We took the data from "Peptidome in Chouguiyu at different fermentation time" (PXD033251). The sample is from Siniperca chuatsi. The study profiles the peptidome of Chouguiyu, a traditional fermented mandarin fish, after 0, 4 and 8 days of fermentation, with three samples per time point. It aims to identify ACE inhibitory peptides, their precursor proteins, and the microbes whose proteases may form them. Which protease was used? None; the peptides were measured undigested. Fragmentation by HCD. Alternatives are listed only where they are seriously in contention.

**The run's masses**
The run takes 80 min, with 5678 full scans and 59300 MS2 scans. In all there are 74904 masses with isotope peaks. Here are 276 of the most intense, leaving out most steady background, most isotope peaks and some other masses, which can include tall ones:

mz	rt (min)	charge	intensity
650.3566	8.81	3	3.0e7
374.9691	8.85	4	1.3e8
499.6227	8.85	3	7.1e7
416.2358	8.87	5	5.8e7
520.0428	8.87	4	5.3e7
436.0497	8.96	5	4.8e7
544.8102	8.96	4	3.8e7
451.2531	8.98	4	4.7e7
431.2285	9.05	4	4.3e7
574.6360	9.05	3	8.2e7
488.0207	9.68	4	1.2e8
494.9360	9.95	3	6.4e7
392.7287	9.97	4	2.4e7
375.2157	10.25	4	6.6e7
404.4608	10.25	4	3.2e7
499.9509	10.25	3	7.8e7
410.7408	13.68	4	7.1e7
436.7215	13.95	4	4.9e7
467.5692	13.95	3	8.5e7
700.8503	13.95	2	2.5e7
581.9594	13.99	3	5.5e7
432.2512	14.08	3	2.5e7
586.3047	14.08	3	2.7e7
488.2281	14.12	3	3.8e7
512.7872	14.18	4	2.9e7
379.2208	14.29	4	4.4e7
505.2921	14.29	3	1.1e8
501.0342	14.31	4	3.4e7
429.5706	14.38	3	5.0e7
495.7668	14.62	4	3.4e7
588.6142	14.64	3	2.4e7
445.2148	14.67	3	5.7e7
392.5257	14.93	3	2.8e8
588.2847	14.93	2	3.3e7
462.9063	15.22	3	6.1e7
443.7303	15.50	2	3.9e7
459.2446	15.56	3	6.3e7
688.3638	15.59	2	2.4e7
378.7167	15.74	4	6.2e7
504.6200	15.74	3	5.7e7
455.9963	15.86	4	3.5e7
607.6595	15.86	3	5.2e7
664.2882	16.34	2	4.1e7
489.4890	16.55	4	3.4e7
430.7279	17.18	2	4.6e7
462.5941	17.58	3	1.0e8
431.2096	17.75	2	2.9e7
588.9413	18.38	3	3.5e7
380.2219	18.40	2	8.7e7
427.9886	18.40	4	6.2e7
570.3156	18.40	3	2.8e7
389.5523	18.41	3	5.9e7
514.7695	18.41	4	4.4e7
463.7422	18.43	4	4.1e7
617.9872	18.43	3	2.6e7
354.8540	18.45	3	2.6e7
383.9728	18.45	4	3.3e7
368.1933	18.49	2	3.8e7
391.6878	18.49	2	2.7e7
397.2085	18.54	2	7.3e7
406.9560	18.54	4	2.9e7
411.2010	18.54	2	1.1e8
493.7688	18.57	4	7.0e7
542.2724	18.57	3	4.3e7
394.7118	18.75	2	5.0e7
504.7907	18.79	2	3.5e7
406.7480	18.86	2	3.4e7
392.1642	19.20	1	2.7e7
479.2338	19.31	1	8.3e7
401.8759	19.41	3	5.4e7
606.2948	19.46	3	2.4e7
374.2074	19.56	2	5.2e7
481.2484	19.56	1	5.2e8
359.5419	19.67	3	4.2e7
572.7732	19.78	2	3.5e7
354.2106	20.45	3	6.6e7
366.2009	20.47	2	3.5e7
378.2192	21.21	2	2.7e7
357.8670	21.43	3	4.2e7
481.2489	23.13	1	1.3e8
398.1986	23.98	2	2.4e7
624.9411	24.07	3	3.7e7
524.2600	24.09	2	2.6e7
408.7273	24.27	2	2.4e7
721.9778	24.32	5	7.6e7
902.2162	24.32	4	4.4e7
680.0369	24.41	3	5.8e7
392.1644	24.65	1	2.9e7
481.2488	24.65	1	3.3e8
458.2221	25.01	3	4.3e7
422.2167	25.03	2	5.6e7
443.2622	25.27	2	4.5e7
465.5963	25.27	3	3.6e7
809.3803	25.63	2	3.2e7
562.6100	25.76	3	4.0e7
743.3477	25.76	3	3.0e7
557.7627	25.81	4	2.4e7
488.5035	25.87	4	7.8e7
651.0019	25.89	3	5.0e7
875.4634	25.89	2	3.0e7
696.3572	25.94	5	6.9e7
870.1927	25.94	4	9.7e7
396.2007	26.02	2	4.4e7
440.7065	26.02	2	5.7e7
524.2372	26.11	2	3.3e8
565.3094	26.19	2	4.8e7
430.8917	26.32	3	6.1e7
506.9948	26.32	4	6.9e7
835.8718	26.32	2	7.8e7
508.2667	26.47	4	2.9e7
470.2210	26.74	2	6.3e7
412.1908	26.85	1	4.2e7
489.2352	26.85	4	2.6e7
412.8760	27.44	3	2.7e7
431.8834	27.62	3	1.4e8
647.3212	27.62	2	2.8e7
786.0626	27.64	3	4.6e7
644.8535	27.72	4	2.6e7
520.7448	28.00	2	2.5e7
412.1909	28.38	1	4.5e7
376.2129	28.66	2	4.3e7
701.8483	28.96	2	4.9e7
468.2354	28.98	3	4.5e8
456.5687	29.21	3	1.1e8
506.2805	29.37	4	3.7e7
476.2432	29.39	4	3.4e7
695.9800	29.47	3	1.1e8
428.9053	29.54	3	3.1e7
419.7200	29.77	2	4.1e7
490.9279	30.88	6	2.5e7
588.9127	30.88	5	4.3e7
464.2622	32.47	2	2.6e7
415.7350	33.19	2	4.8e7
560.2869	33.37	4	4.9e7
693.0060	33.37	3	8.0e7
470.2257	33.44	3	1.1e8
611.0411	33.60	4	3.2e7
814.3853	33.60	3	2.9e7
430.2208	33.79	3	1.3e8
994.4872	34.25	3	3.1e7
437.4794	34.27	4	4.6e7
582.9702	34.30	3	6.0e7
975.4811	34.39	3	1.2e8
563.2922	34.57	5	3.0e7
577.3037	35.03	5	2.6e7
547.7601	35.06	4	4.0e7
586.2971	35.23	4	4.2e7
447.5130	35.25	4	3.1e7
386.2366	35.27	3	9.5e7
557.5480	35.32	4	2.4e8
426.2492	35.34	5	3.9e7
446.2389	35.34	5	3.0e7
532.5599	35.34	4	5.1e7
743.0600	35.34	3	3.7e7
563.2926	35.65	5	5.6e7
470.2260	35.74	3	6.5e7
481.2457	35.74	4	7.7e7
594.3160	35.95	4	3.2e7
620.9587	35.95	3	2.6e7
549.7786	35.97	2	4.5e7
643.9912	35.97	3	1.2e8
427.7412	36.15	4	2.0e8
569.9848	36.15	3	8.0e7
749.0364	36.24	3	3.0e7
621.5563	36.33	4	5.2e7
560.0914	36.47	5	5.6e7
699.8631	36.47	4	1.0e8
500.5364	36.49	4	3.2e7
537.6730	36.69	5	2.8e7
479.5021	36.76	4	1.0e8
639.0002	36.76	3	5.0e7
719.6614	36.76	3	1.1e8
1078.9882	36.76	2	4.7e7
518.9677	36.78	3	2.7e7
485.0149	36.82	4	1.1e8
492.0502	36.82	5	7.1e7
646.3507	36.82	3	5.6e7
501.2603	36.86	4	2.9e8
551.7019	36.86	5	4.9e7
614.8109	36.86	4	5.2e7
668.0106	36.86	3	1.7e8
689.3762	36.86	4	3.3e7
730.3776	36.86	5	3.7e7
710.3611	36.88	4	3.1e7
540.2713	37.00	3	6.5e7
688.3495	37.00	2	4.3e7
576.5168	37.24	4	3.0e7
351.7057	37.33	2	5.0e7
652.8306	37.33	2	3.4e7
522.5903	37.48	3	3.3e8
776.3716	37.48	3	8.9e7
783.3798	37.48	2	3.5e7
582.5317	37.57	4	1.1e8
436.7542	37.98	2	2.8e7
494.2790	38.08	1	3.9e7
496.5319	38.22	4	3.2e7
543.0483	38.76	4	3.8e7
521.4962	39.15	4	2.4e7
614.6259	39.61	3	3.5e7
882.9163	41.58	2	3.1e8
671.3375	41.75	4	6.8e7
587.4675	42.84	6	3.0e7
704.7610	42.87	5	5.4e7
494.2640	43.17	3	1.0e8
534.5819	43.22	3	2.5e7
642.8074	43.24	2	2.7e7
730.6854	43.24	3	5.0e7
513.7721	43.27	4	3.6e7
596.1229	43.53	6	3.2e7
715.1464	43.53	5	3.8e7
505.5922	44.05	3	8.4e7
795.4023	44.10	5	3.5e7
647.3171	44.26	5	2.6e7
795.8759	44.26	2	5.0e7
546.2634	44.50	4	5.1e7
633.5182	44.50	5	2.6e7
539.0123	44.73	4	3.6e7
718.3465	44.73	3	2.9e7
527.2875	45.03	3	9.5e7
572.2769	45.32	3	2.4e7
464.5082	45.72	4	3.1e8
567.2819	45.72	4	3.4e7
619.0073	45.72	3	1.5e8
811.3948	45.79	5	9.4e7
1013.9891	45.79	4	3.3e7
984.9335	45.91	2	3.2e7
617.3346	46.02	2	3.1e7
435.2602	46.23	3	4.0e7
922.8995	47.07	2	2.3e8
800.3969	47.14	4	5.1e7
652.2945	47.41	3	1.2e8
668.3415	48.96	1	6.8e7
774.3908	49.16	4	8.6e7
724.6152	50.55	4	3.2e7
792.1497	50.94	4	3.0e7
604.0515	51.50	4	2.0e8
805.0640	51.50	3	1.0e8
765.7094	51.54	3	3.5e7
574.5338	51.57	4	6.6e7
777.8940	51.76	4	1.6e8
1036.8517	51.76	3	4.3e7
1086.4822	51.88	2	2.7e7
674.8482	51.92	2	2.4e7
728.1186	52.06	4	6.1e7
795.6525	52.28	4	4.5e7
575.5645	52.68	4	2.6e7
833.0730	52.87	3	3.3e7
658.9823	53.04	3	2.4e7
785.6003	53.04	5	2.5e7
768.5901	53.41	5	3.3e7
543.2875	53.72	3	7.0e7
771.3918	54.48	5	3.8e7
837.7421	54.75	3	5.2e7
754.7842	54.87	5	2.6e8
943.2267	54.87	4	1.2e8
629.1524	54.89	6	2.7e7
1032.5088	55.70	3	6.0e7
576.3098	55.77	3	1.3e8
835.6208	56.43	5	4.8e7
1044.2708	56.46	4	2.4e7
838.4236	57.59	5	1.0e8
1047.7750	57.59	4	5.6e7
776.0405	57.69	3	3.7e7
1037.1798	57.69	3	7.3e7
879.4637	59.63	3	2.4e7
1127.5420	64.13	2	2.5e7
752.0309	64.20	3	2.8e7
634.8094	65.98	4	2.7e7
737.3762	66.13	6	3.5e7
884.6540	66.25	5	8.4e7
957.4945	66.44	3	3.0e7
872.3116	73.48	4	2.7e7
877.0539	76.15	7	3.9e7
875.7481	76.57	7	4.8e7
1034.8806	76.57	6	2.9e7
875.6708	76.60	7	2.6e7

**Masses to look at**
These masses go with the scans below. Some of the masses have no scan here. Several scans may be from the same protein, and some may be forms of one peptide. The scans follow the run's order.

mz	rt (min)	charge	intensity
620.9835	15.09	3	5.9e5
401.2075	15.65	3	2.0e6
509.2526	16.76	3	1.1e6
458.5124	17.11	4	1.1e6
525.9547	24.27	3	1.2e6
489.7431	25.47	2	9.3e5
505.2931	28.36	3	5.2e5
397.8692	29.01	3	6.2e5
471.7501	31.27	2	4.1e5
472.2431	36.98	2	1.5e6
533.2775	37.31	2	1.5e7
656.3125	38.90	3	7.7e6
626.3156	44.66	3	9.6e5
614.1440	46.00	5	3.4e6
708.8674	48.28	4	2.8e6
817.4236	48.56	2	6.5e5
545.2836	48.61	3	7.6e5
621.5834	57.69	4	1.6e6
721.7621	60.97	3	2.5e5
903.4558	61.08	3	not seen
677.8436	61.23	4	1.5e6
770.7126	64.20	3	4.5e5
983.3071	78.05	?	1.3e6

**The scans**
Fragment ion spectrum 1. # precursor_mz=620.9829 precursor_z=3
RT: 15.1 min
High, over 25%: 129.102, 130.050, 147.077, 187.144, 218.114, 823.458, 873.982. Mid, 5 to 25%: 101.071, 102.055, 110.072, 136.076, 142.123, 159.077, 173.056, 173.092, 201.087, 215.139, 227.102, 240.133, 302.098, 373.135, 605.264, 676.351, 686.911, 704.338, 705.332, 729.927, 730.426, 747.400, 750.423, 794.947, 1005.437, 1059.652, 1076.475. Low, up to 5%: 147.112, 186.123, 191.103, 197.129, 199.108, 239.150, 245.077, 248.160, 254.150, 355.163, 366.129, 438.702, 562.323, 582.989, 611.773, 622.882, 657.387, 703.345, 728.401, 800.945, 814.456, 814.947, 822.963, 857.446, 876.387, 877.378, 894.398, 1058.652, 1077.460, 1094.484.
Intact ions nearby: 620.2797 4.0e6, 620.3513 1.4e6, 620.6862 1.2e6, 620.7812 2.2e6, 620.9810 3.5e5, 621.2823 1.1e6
Candidates, best first:
1) KKAAEEAEEQANSNLTK (prob. 90%)
Protein: Myosin heavy chain 7 isoform b (A0A1L5J2F8, Siniperca chuatsi)
Peak assignments:
m/z 147.11: y1
m/z 248.16: y2
m/z 562.32: y5
m/z 676.35: y6
m/z 747.40: y7
m/z 129.10: b2 2+
m/z 728.40: b7
m/z 857.45: b8
m/z 101.07: imm. Q
m/z 102.06: imm. E

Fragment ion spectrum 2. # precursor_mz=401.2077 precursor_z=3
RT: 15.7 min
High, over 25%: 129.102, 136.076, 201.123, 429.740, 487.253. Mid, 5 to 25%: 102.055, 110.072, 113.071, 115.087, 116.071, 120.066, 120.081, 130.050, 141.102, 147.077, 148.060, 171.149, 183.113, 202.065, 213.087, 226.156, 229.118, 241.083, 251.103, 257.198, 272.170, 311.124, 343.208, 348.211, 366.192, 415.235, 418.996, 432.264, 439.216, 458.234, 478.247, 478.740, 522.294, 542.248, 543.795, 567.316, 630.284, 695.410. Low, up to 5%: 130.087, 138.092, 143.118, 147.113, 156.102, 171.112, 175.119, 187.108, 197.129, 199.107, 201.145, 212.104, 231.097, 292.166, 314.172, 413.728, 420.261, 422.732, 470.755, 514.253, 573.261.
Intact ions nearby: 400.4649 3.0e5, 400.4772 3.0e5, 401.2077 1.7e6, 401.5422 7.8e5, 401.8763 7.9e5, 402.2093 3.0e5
Candidates, best first:
1) VEDYKKKYE (prob. 99%)
Protein: Keratin, type II cytoskeletal 2 epidermal (KRT2, P35908, Homo sapiens) (or a close relative), a common contaminant
Peak assignments:
m/z 148.06: y1
m/z 311.12: y2
m/z 439.22: y3
m/z 567.32: y4
m/z 695.41: y5
m/z 348.21: y5 2+
m/z 429.74: y6 2+
m/z 487.25: y7 2+
m/z 229.12: b2
m/z 130.05: y1-H2O
m/z 478.25: y7-H2O 2+
m/z 478.74: y7-NH3 2+
m/z 201.12: a2
m/z 257.20: internal KK
m/z 292.17: internal YK
m/z 420.26: internal YKK
m/z 102.06: imm. E
m/z 136.08: imm. Y

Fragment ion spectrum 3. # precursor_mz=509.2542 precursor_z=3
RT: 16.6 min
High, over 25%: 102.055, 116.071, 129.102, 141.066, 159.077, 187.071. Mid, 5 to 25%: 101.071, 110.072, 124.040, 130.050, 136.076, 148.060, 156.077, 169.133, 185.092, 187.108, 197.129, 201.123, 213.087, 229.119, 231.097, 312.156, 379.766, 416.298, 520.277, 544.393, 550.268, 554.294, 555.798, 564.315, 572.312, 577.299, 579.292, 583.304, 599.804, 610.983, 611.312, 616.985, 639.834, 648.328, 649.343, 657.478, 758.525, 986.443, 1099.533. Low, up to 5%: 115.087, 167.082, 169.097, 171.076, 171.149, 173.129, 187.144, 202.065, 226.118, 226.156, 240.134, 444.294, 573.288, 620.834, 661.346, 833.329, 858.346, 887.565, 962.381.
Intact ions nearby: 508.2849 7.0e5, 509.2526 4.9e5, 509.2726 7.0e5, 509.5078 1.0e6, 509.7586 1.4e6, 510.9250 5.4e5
Candidates, best first: no reliable match

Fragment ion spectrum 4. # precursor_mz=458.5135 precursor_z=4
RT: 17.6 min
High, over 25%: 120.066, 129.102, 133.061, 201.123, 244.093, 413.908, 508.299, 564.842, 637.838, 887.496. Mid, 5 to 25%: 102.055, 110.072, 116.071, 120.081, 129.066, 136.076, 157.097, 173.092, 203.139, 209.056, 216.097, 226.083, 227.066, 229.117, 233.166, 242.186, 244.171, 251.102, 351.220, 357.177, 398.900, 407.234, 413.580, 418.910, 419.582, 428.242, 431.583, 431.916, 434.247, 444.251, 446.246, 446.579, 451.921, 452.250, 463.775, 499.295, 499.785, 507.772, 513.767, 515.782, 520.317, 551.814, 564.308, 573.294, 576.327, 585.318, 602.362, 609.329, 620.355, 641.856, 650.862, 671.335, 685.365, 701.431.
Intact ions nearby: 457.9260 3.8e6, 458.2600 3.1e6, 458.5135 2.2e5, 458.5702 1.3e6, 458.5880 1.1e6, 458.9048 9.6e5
Candidates, best first: unidentified

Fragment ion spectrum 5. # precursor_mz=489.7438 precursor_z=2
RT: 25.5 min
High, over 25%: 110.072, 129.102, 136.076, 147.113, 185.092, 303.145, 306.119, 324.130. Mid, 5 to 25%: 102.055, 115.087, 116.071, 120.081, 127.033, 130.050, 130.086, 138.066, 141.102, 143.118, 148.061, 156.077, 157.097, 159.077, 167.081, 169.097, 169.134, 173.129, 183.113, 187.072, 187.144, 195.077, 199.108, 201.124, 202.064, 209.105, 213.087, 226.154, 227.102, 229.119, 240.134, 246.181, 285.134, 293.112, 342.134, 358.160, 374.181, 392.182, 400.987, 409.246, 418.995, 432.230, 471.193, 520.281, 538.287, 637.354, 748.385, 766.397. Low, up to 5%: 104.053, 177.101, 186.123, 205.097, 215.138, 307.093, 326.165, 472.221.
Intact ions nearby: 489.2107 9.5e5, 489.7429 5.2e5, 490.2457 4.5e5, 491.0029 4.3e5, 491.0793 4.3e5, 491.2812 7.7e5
Candidates, best first:
1) DPEVEYVK (prob. 99%)
Protein: Myosin heavy chain 7 isoform b (A0A1L5J2F8, Siniperca chuatsi)
Peak assignments:
m/z 147.11: y1
m/z 246.18: y2
m/z 409.25: y3
m/z 538.29: y4
m/z 637.35: y5
m/z 766.40: y6
m/z 432.23: y7 2+
m/z 213.09: b2
m/z 342.13: b3
m/z 129.10: y1-H2O
m/z 130.09: y1-NH3
m/z 520.28: y4-H2O
m/z 748.39: y6-H2O
m/z 195.08: b2-H2O
m/z 185.09: a2
m/z 358.16: internal EVE
m/z 392.18: internal VEY
m/z 102.06: imm. E
m/z 136.08: imm. Y

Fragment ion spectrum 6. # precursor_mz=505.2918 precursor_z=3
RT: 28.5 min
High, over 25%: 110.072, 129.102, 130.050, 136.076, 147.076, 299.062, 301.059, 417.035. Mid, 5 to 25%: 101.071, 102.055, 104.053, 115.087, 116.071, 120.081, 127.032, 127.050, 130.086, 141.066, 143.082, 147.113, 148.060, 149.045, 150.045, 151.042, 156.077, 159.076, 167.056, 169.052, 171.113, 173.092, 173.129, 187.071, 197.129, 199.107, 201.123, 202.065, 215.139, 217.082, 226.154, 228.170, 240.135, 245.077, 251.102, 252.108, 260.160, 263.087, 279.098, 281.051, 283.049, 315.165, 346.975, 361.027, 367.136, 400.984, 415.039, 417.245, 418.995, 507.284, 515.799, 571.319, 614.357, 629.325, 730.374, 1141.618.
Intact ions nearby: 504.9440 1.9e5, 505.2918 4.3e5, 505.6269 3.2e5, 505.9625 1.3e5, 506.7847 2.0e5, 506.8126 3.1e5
Candidates, best first:
1) AAVKKGTLEDQIIQ (prob. 90%)
Protein: Myosin heavy chain 7 isoform b (A0A1L5J2F8, Siniperca chuatsi)
Peak assignments:
m/z 147.08: y1
m/z 260.16: y2
m/z 143.08: b2
m/z 507.28: b10 2+
m/z 1141.62: b11
m/z 571.32: b11 2+
m/z 130.05: y1-NH3
m/z 115.09: a2
m/z 101.07: imm. Q
m/z 102.06: imm. E

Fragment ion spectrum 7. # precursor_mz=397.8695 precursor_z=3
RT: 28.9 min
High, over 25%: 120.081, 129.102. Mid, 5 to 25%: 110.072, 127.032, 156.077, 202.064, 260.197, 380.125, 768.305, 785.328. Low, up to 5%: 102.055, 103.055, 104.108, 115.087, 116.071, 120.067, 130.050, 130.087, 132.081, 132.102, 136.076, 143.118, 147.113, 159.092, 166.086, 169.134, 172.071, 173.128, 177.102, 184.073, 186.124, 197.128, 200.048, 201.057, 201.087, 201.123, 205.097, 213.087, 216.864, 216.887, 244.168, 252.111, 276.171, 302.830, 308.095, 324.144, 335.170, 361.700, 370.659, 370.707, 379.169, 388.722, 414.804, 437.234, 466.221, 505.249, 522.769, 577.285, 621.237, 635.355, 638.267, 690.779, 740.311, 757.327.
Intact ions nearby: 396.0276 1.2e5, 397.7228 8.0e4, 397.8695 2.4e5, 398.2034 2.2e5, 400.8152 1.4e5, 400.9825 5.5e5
Candidates, best first: no reliable match

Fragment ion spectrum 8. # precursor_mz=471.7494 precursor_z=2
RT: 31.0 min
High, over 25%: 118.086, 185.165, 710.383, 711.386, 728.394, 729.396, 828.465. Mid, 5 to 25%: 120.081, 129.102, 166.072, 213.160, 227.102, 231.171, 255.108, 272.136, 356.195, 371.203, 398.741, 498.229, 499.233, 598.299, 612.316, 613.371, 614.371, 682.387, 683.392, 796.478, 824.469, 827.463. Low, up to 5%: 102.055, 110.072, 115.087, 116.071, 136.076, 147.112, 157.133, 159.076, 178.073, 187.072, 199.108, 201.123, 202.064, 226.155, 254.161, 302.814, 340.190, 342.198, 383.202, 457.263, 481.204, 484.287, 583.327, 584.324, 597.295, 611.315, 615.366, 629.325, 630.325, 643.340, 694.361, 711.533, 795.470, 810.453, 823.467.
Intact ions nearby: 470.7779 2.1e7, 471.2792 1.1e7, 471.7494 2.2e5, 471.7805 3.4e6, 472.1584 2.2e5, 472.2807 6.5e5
Candidates, best first: no confident match

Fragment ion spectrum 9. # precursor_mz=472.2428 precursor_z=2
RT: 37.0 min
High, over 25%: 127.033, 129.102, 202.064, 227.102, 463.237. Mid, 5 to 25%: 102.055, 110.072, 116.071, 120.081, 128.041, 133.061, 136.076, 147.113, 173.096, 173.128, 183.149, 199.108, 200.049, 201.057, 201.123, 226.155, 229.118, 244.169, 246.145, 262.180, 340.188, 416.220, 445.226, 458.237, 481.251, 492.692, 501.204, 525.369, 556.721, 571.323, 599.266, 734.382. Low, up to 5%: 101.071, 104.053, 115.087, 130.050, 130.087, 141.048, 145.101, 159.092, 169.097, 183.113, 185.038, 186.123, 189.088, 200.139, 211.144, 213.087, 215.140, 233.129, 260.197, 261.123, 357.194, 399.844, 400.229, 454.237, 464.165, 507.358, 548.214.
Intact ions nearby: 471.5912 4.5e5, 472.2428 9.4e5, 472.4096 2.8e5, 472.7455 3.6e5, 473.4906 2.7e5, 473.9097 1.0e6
Candidates, best first: unidentified

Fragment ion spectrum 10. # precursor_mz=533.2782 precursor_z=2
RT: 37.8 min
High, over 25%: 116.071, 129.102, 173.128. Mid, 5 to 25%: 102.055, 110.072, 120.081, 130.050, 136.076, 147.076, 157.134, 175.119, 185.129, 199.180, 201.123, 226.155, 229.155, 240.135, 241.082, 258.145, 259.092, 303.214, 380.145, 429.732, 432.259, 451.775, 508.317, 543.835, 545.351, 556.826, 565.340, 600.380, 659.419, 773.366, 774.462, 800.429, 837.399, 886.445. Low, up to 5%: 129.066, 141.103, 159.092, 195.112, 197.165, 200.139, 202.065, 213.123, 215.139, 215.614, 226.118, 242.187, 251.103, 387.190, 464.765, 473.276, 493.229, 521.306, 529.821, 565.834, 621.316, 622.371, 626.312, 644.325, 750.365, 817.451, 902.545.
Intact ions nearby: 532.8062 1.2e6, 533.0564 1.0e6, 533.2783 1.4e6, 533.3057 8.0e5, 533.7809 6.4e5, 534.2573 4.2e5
Candidates, best first: unknown

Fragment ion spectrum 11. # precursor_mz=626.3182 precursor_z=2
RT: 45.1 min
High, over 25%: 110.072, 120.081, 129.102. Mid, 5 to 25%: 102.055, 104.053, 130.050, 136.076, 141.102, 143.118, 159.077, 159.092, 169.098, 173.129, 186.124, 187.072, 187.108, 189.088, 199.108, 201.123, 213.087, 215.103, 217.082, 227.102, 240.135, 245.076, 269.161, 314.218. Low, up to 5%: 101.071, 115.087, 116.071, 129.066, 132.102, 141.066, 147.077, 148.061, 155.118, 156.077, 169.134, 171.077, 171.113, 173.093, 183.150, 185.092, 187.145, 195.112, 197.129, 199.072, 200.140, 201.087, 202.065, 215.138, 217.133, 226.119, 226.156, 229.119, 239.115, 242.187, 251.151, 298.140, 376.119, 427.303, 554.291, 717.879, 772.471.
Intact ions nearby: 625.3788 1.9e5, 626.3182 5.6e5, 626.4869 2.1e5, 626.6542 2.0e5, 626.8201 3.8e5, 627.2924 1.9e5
Candidates, best first: no confident match

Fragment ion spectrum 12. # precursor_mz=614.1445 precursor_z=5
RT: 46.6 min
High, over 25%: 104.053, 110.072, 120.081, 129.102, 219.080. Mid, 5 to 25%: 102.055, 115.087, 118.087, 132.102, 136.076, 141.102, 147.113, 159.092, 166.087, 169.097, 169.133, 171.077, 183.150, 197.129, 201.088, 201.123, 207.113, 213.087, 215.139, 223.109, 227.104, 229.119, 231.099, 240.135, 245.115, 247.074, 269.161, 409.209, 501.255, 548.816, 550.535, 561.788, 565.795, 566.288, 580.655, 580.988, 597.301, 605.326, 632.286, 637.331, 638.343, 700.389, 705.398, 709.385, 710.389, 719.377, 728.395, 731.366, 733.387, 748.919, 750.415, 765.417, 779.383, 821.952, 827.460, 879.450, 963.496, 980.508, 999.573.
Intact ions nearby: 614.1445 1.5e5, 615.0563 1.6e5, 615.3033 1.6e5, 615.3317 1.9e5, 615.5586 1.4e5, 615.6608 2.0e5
Candidates, best first: no reliable match

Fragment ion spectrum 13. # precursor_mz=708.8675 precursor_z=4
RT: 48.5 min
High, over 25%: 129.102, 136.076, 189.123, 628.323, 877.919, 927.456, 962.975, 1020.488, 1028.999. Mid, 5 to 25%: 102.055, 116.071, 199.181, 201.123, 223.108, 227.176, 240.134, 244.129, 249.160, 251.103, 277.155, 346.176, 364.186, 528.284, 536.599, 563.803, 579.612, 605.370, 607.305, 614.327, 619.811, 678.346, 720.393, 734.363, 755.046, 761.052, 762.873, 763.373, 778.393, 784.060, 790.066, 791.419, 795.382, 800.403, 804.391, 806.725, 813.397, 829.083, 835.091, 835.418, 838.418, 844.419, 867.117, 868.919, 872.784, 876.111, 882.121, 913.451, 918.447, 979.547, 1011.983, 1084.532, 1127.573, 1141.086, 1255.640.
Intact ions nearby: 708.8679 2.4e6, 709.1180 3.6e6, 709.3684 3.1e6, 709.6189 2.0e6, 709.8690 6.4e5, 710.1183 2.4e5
Candidates, best first: unknown

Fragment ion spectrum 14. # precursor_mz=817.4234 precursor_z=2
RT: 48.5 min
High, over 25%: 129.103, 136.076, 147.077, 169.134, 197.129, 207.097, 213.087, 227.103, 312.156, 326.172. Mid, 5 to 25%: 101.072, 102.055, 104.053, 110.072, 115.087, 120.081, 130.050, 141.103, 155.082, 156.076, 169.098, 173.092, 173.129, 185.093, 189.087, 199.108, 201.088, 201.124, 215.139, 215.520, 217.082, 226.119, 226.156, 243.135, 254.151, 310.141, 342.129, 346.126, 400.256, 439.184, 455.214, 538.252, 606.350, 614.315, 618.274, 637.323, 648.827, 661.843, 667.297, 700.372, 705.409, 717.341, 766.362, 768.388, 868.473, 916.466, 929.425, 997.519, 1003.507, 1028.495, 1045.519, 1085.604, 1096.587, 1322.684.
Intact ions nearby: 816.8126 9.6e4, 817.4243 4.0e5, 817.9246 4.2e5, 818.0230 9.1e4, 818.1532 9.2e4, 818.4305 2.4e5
Candidates, best first:
1) VPDPEVEYVKASITS (prob. 99%)
Protein: Myosin heavy chain 7 isoform b (A0A1L5J2F8, Siniperca chuatsi)
Peak assignments:
m/z 207.10: y2
m/z 606.35: y6
m/z 705.41: y7
m/z 868.47: y8
m/z 997.52: y9
m/z 1096.59: y10
m/z 1322.68: y12
m/z 661.84: y12 2+
m/z 197.13: b2
m/z 312.16: b3
m/z 538.25: b5
m/z 637.32: b6
m/z 766.36: b7
m/z 929.43: b8
m/z 1028.50: b9
m/z 614.32: b11 2+
m/z 189.09: y2-H2O
m/z 648.83: b12-H2O 2+
m/z 169.13: a2
m/z 310.14: internal PDP
m/z 326.17: internal PEV
m/z 342.13: internal DPE
m/z 400.26: internal KASI
m/z 439.18: internal PDPE
m/z 455.21: internal PEVE
m/z 618.27: internal PEVEY
m/z 667.30: internal PDPEVE
m/z 717.34: internal PEVEYV
m/z 102.06: imm. E
m/z 136.08: imm. Y

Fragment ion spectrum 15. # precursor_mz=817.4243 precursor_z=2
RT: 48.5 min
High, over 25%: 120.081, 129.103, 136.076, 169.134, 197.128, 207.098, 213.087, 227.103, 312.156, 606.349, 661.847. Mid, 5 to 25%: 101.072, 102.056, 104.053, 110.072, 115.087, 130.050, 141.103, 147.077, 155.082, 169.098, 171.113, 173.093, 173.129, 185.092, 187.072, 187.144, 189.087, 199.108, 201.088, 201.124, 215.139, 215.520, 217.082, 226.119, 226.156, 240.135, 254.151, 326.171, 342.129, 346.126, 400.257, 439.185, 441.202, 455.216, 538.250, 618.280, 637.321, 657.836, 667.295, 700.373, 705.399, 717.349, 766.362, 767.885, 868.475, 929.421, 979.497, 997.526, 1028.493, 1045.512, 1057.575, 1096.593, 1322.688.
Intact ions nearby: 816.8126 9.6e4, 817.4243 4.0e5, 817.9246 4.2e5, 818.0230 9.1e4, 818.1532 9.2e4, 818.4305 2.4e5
Same precursor as scan 14 and at about the same time. Recurring here: that scan's b9, y2, y6, y8, y9, y10, y12 and y12 2+.
Candidates, best first:
1) VPDPEVEYVKASITS (prob. 99%)
Protein: Myosin heavy chain 7 isoform b (A0A1L5J2F8, Siniperca chuatsi)
Peak assignments:
m/z 207.10: y2
m/z 606.35: y6
m/z 868.48: y8
m/z 997.53: y9
m/z 1096.59: y10
m/z 1322.69: y12
m/z 661.85: y12 2+
m/z 767.89: y14 2+
m/z 197.13: b2
m/z 312.16: b3
m/z 538.25: b5
m/z 637.32: b6
m/z 766.36: b7
m/z 929.42: b8
m/z 1028.49: b9
m/z 657.84: b12 2+
m/z 189.09: y2-H2O
m/z 979.50: y9-H2O
m/z 169.13: a2
m/z 326.17: internal PEV
m/z 342.13: internal DPE
m/z 400.26: internal KASI
m/z 439.19: internal PDPE
m/z 455.22: internal PEVE
m/z 618.28: internal PEVEY
m/z 667.30: internal PDPEVE
m/z 717.35: internal PEVEYV
m/z 102.06: imm. E
m/z 136.08: imm. Y

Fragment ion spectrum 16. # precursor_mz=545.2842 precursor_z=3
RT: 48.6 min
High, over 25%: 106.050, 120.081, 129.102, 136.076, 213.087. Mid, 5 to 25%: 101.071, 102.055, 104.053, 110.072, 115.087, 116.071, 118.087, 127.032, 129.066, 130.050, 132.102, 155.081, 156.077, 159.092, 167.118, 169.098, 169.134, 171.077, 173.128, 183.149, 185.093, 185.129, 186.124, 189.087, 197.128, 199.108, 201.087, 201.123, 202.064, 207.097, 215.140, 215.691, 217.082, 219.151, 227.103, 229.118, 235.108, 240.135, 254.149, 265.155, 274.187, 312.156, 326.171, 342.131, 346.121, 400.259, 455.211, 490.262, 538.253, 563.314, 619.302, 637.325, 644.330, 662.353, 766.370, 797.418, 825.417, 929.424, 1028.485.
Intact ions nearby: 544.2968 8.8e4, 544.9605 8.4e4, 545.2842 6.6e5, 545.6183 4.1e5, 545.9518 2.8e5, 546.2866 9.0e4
The same neutral mass as scan 14, in a different charge state and at about the same time. The peaks in common include scan 14's b2, b3, b5, b6, b7, b8, b9 and y2.
Candidates, best first:
1) VPDPEVEYVKASITS (prob. 99%)
Protein: Myosin heavy chain 7 isoform b (A0A1L5J2F8, Siniperca chuatsi)
Peak assignments:
m/z 106.05: y1
m/z 207.10: y2
m/z 197.13: b2
m/z 312.16: b3
m/z 538.25: b5
m/z 637.33: b6
m/z 766.37: b7
m/z 929.42: b8
m/z 1028.49: b9
m/z 189.09: y2-H2O
m/z 490.26: y9-H2O 2+
m/z 619.30: b6-H2O
m/z 169.13: a2
m/z 326.17: internal PEV
m/z 342.13: internal DPE
m/z 400.26: internal KASI
m/z 455.21: internal PEVE
m/z 102.06: imm. E
m/z 136.08: imm. Y

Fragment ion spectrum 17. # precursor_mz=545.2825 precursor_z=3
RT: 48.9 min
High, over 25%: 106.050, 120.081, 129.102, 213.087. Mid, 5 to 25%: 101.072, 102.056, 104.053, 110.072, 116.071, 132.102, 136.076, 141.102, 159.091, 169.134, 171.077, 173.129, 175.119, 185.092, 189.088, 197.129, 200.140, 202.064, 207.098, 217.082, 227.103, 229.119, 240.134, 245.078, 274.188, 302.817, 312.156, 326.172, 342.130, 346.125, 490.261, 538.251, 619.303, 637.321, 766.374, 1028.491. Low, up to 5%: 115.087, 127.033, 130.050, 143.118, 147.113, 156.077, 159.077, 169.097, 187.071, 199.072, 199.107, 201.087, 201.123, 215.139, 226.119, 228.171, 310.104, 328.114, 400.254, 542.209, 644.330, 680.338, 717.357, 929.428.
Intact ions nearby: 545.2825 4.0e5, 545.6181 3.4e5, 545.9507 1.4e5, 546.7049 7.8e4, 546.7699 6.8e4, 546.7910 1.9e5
The same precursor as scan 16 and at about the same time. The peaks in common include that scan's b2, b3, b5, b6, b8, b9, y1 and y2.
Candidates, best first:
1) VPDPEVEYVKASITS (prob. 99%)
Protein: Myosin heavy chain 7 isoform b (A0A1L5J2F8, Siniperca chuatsi)
Peak assignments:
m/z 106.05: y1
m/z 207.10: y2
m/z 197.13: b2
m/z 312.16: b3
m/z 538.25: b5
m/z 637.32: b6
m/z 929.43: b8
m/z 1028.49: b9
m/z 189.09: y2-H2O
m/z 490.26: y9-H2O 2+
m/z 169.13: a2
m/z 326.17: internal PEV
m/z 342.13: internal DPE
m/z 400.25: internal KASI
m/z 102.06: imm. E
m/z 136.08: imm. Y

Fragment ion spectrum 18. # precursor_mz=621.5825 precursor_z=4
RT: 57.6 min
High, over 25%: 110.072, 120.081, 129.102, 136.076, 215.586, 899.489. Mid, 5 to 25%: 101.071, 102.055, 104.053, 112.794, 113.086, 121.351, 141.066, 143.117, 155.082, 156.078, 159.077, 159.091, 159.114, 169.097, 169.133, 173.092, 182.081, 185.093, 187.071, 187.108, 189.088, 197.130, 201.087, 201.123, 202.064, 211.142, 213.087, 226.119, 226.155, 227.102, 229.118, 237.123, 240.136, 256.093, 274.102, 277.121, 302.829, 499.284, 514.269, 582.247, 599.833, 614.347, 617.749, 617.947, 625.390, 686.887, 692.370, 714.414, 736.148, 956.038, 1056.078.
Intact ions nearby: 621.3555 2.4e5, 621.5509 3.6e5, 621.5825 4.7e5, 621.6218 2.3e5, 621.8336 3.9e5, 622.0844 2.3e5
Candidates, best first: no reliable match

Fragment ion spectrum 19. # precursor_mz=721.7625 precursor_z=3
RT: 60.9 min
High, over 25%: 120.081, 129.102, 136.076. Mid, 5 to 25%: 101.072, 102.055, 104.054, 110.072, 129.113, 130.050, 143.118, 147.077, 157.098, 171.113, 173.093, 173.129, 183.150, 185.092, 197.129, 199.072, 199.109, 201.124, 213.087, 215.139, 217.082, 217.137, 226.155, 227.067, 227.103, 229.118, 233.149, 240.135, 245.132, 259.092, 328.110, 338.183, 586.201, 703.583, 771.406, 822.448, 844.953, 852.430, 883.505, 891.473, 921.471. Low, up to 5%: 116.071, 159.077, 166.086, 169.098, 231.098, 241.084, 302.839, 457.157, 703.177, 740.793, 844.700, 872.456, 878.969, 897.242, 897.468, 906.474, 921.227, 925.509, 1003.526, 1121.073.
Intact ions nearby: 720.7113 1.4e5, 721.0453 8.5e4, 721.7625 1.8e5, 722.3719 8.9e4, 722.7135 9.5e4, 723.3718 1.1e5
Candidates, best first: no reliable match

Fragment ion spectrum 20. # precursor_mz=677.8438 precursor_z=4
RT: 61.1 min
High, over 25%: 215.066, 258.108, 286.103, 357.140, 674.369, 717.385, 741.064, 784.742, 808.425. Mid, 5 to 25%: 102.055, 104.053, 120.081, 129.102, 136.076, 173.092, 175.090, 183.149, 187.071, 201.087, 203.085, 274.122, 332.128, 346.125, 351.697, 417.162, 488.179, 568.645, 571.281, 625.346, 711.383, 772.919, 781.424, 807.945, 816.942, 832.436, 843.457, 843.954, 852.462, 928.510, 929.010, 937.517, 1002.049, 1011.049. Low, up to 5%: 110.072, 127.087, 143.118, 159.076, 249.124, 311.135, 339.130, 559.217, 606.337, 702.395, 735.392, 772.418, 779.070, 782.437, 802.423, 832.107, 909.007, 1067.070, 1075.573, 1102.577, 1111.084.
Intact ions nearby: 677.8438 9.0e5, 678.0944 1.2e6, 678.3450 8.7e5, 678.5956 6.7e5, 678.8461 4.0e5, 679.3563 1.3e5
Candidates, best first:
1) (+42.01)-GDAAMAEFGLAAPYLRKSDRERLE (prob. 99%)
Protein: Myosin heavy chain 7 isoform b (A0A1L5J2F8, Siniperca chuatsi)
Peak assignments:
m/z 702.40: y5
m/z 351.70: y5 2+
m/z 781.42: y12 2+
m/z 816.94: y13 2+
m/z 852.46: y14 2+
m/z 568.65: y14 3+
m/z 909.01: y15 2+
m/z 606.34: y15 3+
m/z 937.52: y16 2+
m/z 625.35: y16 3+
m/z 1011.05: y17 2+
m/z 674.37: y17 3+
m/z 1075.57: y18 2+
m/z 717.39: y18 3+
m/z 1111.08: y19 2+
m/z 741.06: y19 3+
m/z 784.74: y20 3+
m/z 808.43: y21 3+
m/z 832.11: y22 3+
m/z 215.07: b2
m/z 286.10: b3
m/z 357.14: b4
m/z 488.18: b5
m/z 559.22: b6
m/z 772.42: y12-H2O 2+
m/z 772.92: y12-NH3 2+
m/z 807.95: y13-H2O 2+
m/z 843.46: y14-H2O 2+
m/z 843.95: y14-NH3 2+
m/z 928.51: y16-H2O 2+
m/z 929.01: y16-NH3 2+
m/z 1002.05: y17-H2O 2+
m/z 1067.07: y18-NH3 2+
m/z 1102.58: y19-NH3 2+
m/z 339.13: b4-H2O
m/z 187.07: a2
m/z 258.11: a3
m/z 173.09: internal AE-CO
m/z 175.09: internal AM-CO
m/z 201.09: internal AE
m/z 203.09: internal AM
m/z 274.12: internal AAM
m/z 332.13: internal MAE
m/z 102.06: imm. E
m/z 104.05: imm. M
m/z 120.08: imm. F
m/z 136.08: imm. Y
m/z 832.44: y22 3+ isotope

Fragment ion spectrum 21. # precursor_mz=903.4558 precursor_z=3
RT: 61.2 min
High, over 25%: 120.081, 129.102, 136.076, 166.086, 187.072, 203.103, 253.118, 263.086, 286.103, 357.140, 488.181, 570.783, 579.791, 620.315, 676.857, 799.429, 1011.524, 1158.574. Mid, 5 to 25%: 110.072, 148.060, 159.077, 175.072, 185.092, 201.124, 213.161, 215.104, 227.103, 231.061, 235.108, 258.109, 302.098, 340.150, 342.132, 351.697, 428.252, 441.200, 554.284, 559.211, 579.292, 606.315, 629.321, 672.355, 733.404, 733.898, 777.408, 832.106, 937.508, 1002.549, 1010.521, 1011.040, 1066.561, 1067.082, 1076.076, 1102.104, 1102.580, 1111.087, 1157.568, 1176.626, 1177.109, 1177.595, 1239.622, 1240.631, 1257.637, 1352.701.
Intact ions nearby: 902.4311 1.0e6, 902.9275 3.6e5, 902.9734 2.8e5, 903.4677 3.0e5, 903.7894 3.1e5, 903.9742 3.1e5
Same neutral mass as scan 20, at another charge and at about the same time. The peaks in common include scan 20's b3, b4, b5, b6, y5 2+, y16 2+, y17 2+ and y19 2+.
Candidates, best first:
1) (+42.01)-GDAAMAEFGLAAPYLRKSDRERLE (prob. 90%)
Protein: Myosin heavy chain 7 isoform b (A0A1L5J2F8, Siniperca chuatsi)
Peak assignments:
m/z 148.06: y1
m/z 351.70: y5 2+
m/z 937.51: y16 2+
m/z 1011.04: y17 2+
m/z 1111.09: y19 2+
m/z 286.10: b3
m/z 357.14: b4
m/z 488.18: b5
m/z 559.21: b6
m/z 1066.56: y18-H2O 2+
m/z 1102.58: y19-NH3 2+
m/z 187.07: a2
m/z 258.11: a3
m/z 120.08: imm. F
m/z 136.08: imm. Y

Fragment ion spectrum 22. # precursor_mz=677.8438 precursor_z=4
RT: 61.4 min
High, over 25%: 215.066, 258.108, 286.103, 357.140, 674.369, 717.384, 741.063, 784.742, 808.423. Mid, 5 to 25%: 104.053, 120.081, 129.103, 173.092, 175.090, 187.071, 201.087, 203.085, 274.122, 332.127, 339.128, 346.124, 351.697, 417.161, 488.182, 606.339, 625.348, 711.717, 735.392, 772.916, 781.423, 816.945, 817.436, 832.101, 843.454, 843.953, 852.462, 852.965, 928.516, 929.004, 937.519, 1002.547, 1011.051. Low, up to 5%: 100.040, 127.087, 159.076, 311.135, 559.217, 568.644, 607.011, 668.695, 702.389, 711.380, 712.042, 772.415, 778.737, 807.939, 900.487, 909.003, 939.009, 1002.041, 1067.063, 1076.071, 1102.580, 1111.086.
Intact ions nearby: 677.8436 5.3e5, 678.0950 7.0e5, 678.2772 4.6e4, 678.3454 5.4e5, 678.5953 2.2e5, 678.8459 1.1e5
Same precursor as scan 20 and at about the same time. Recurring here: that scan's y17 2+, y17 3+, y18 3+, y19 2+, y19 3+, y20 3+, y21 3+ and y22 3+.
Candidates, best first:
1) (+42.01)-GDAAMAEFGLAAPYLRKSDRERLE (prob. 99%)
Protein: Myosin heavy chain 7 isoform b (A0A1L5J2F8, Siniperca chuatsi)
Peak assignments:
m/z 702.39: y5
m/z 351.70: y5 2+
m/z 781.42: y12 2+
m/z 816.95: y13 2+
m/z 852.46: y14 2+
m/z 568.64: y14 3+
m/z 909.00: y15 2+
m/z 606.34: y15 3+
m/z 937.52: y16 2+
m/z 625.35: y16 3+
m/z 1011.05: y17 2+
m/z 674.37: y17 3+
m/z 717.38: y18 3+
m/z 1111.09: y19 2+
m/z 741.06: y19 3+
m/z 784.74: y20 3+
m/z 808.42: y21 3+
m/z 832.10: y22 3+
m/z 100.04: b1
m/z 215.07: b2
m/z 286.10: b3
m/z 357.14: b4
m/z 488.18: b5
m/z 559.22: b6
m/z 772.42: y12-H2O 2+
m/z 772.92: y12-NH3 2+
m/z 807.94: y13-H2O 2+
m/z 843.45: y14-H2O 2+
m/z 843.95: y14-NH3 2+
m/z 900.49: y15-NH3 2+
m/z 928.52: y16-H2O 2+
m/z 929.00: y16-NH3 2+
m/z 1002.04: y17-H2O 2+
m/z 1067.06: y18-NH3 2+
m/z 1102.58: y19-NH3 2+
m/z 339.13: b4-H2O
m/z 187.07: a2
m/z 258.11: a3
m/z 173.09: internal AE-CO
m/z 175.09: internal AM-CO
m/z 201.09: internal AE
m/z 203.09: internal AM
m/z 274.12: internal AAM
m/z 332.13: internal MAE
m/z 104.05: imm. M
m/z 120.08: imm. F
m/z 852.97: y14 2+ isotope
m/z 1002.55: y17-H2O 2+ isotope

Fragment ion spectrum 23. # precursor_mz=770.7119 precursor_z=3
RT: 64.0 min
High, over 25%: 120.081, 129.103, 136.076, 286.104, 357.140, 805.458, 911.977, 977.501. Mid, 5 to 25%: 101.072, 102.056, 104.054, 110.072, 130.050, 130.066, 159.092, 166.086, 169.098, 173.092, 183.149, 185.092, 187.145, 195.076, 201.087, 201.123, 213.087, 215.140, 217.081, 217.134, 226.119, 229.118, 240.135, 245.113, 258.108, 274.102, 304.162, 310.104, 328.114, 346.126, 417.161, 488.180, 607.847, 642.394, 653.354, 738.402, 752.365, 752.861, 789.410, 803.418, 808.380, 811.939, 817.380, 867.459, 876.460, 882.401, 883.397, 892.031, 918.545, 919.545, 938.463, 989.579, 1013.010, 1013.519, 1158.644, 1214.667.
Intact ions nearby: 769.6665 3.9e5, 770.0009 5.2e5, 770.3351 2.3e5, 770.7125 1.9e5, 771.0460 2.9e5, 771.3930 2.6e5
Compared with scan 21, the neutral mass is about 398.23 Da lighter. The peaks in common include scan 21's b3, b4 and b5. Shifted by that mass, divided by the ion's charge: scan 21's y16 2+ to 738.40 (y13 2+ here), y17 2+ to 811.94 (y14 2+ here), y19 2+ to 911.98 (y16 2+ here).
Candidates, best first:
1) (+42.01)-GDAAMAEFGLAAPYLRKSDRE (prob. 90%)
Protein: Myosin heavy chain 7 isoform b (A0A1L5J2F8, Siniperca chuatsi)
Peak assignments:
m/z 304.16: y2
m/z 653.35: y11 2+
m/z 738.40: y13 2+
m/z 811.94: y14 2+
m/z 876.46: y15 2+
m/z 911.98: y16 2+
m/z 977.50: y17 2+
m/z 1013.01: y18 2+
m/z 286.10: b3
m/z 357.14: b4
m/z 488.18: b5
m/z 130.05: y1-H2O
m/z 803.42: y14-NH3 2+
m/z 867.46: y15-H2O 2+
m/z 258.11: a3
m/z 240.14: internal AAP
m/z 102.06: imm. E
m/z 104.05: imm. M
m/z 120.08: imm. F
m/z 136.08: imm. Y
m/z 1013.52: y18 2+ isotope

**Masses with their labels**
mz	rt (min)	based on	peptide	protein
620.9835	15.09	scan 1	KKAAEEAEEQANSNLTK	Myosin heavy chain 7 isoform b (A0A1L5J2F8)
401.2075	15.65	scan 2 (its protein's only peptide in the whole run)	VEDYKKKYE	KRT2 of Homo sapiens (or a close relative), a contaminant (rests on one peptide)
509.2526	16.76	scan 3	unassigned	-
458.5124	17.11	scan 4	unassigned	-
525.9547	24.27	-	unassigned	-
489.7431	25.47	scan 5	DPEVEYVK	Myosin heavy chain 7 isoform b (A0A1L5J2F8)
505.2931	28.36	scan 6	AAVKKGTLEDQIIQ	Myosin heavy chain 7 isoform b (A0A1L5J2F8)
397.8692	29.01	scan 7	unassigned	-
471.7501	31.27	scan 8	unassigned	-
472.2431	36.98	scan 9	unassigned	-
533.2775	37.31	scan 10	unassigned	-
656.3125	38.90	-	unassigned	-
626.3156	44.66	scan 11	unassigned	-
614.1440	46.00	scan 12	unassigned	-
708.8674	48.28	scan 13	unassigned	-
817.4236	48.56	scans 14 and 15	VPDPEVEYVKASITS	Myosin heavy chain 7 isoform b (A0A1L5J2F8)
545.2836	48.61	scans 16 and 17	VPDPEVEYVKASITS	Myosin heavy chain 7 isoform b (A0A1L5J2F8)
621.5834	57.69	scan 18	unassigned	-
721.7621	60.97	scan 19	unassigned	-
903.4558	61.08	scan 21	(+42.01)-GDAAMAEFGLAAPYLRKSDRERLE	Myosin heavy chain 7 isoform b (A0A1L5J2F8)
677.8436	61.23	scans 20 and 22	(+42.01)-GDAAMAEFGLAAPYLRKSDRERLE	Myosin heavy chain 7 isoform b (A0A1L5J2F8)
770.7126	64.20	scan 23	(+42.01)-GDAAMAEFGLAAPYLRKSDRE	Myosin heavy chain 7 isoform b (A0A1L5J2F8)
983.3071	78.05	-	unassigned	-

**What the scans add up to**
- Scans 1, 5, 6, 14, 15, 16, 17, 20, 21, 22 and 23: 6 peptides of Myosin heavy chain 7 isoform b (A0A1L5J2F8, Siniperca chuatsi). These scans cover residues 2-25, 39-53, 209-222 and 1857-1873 of its 1914 residues.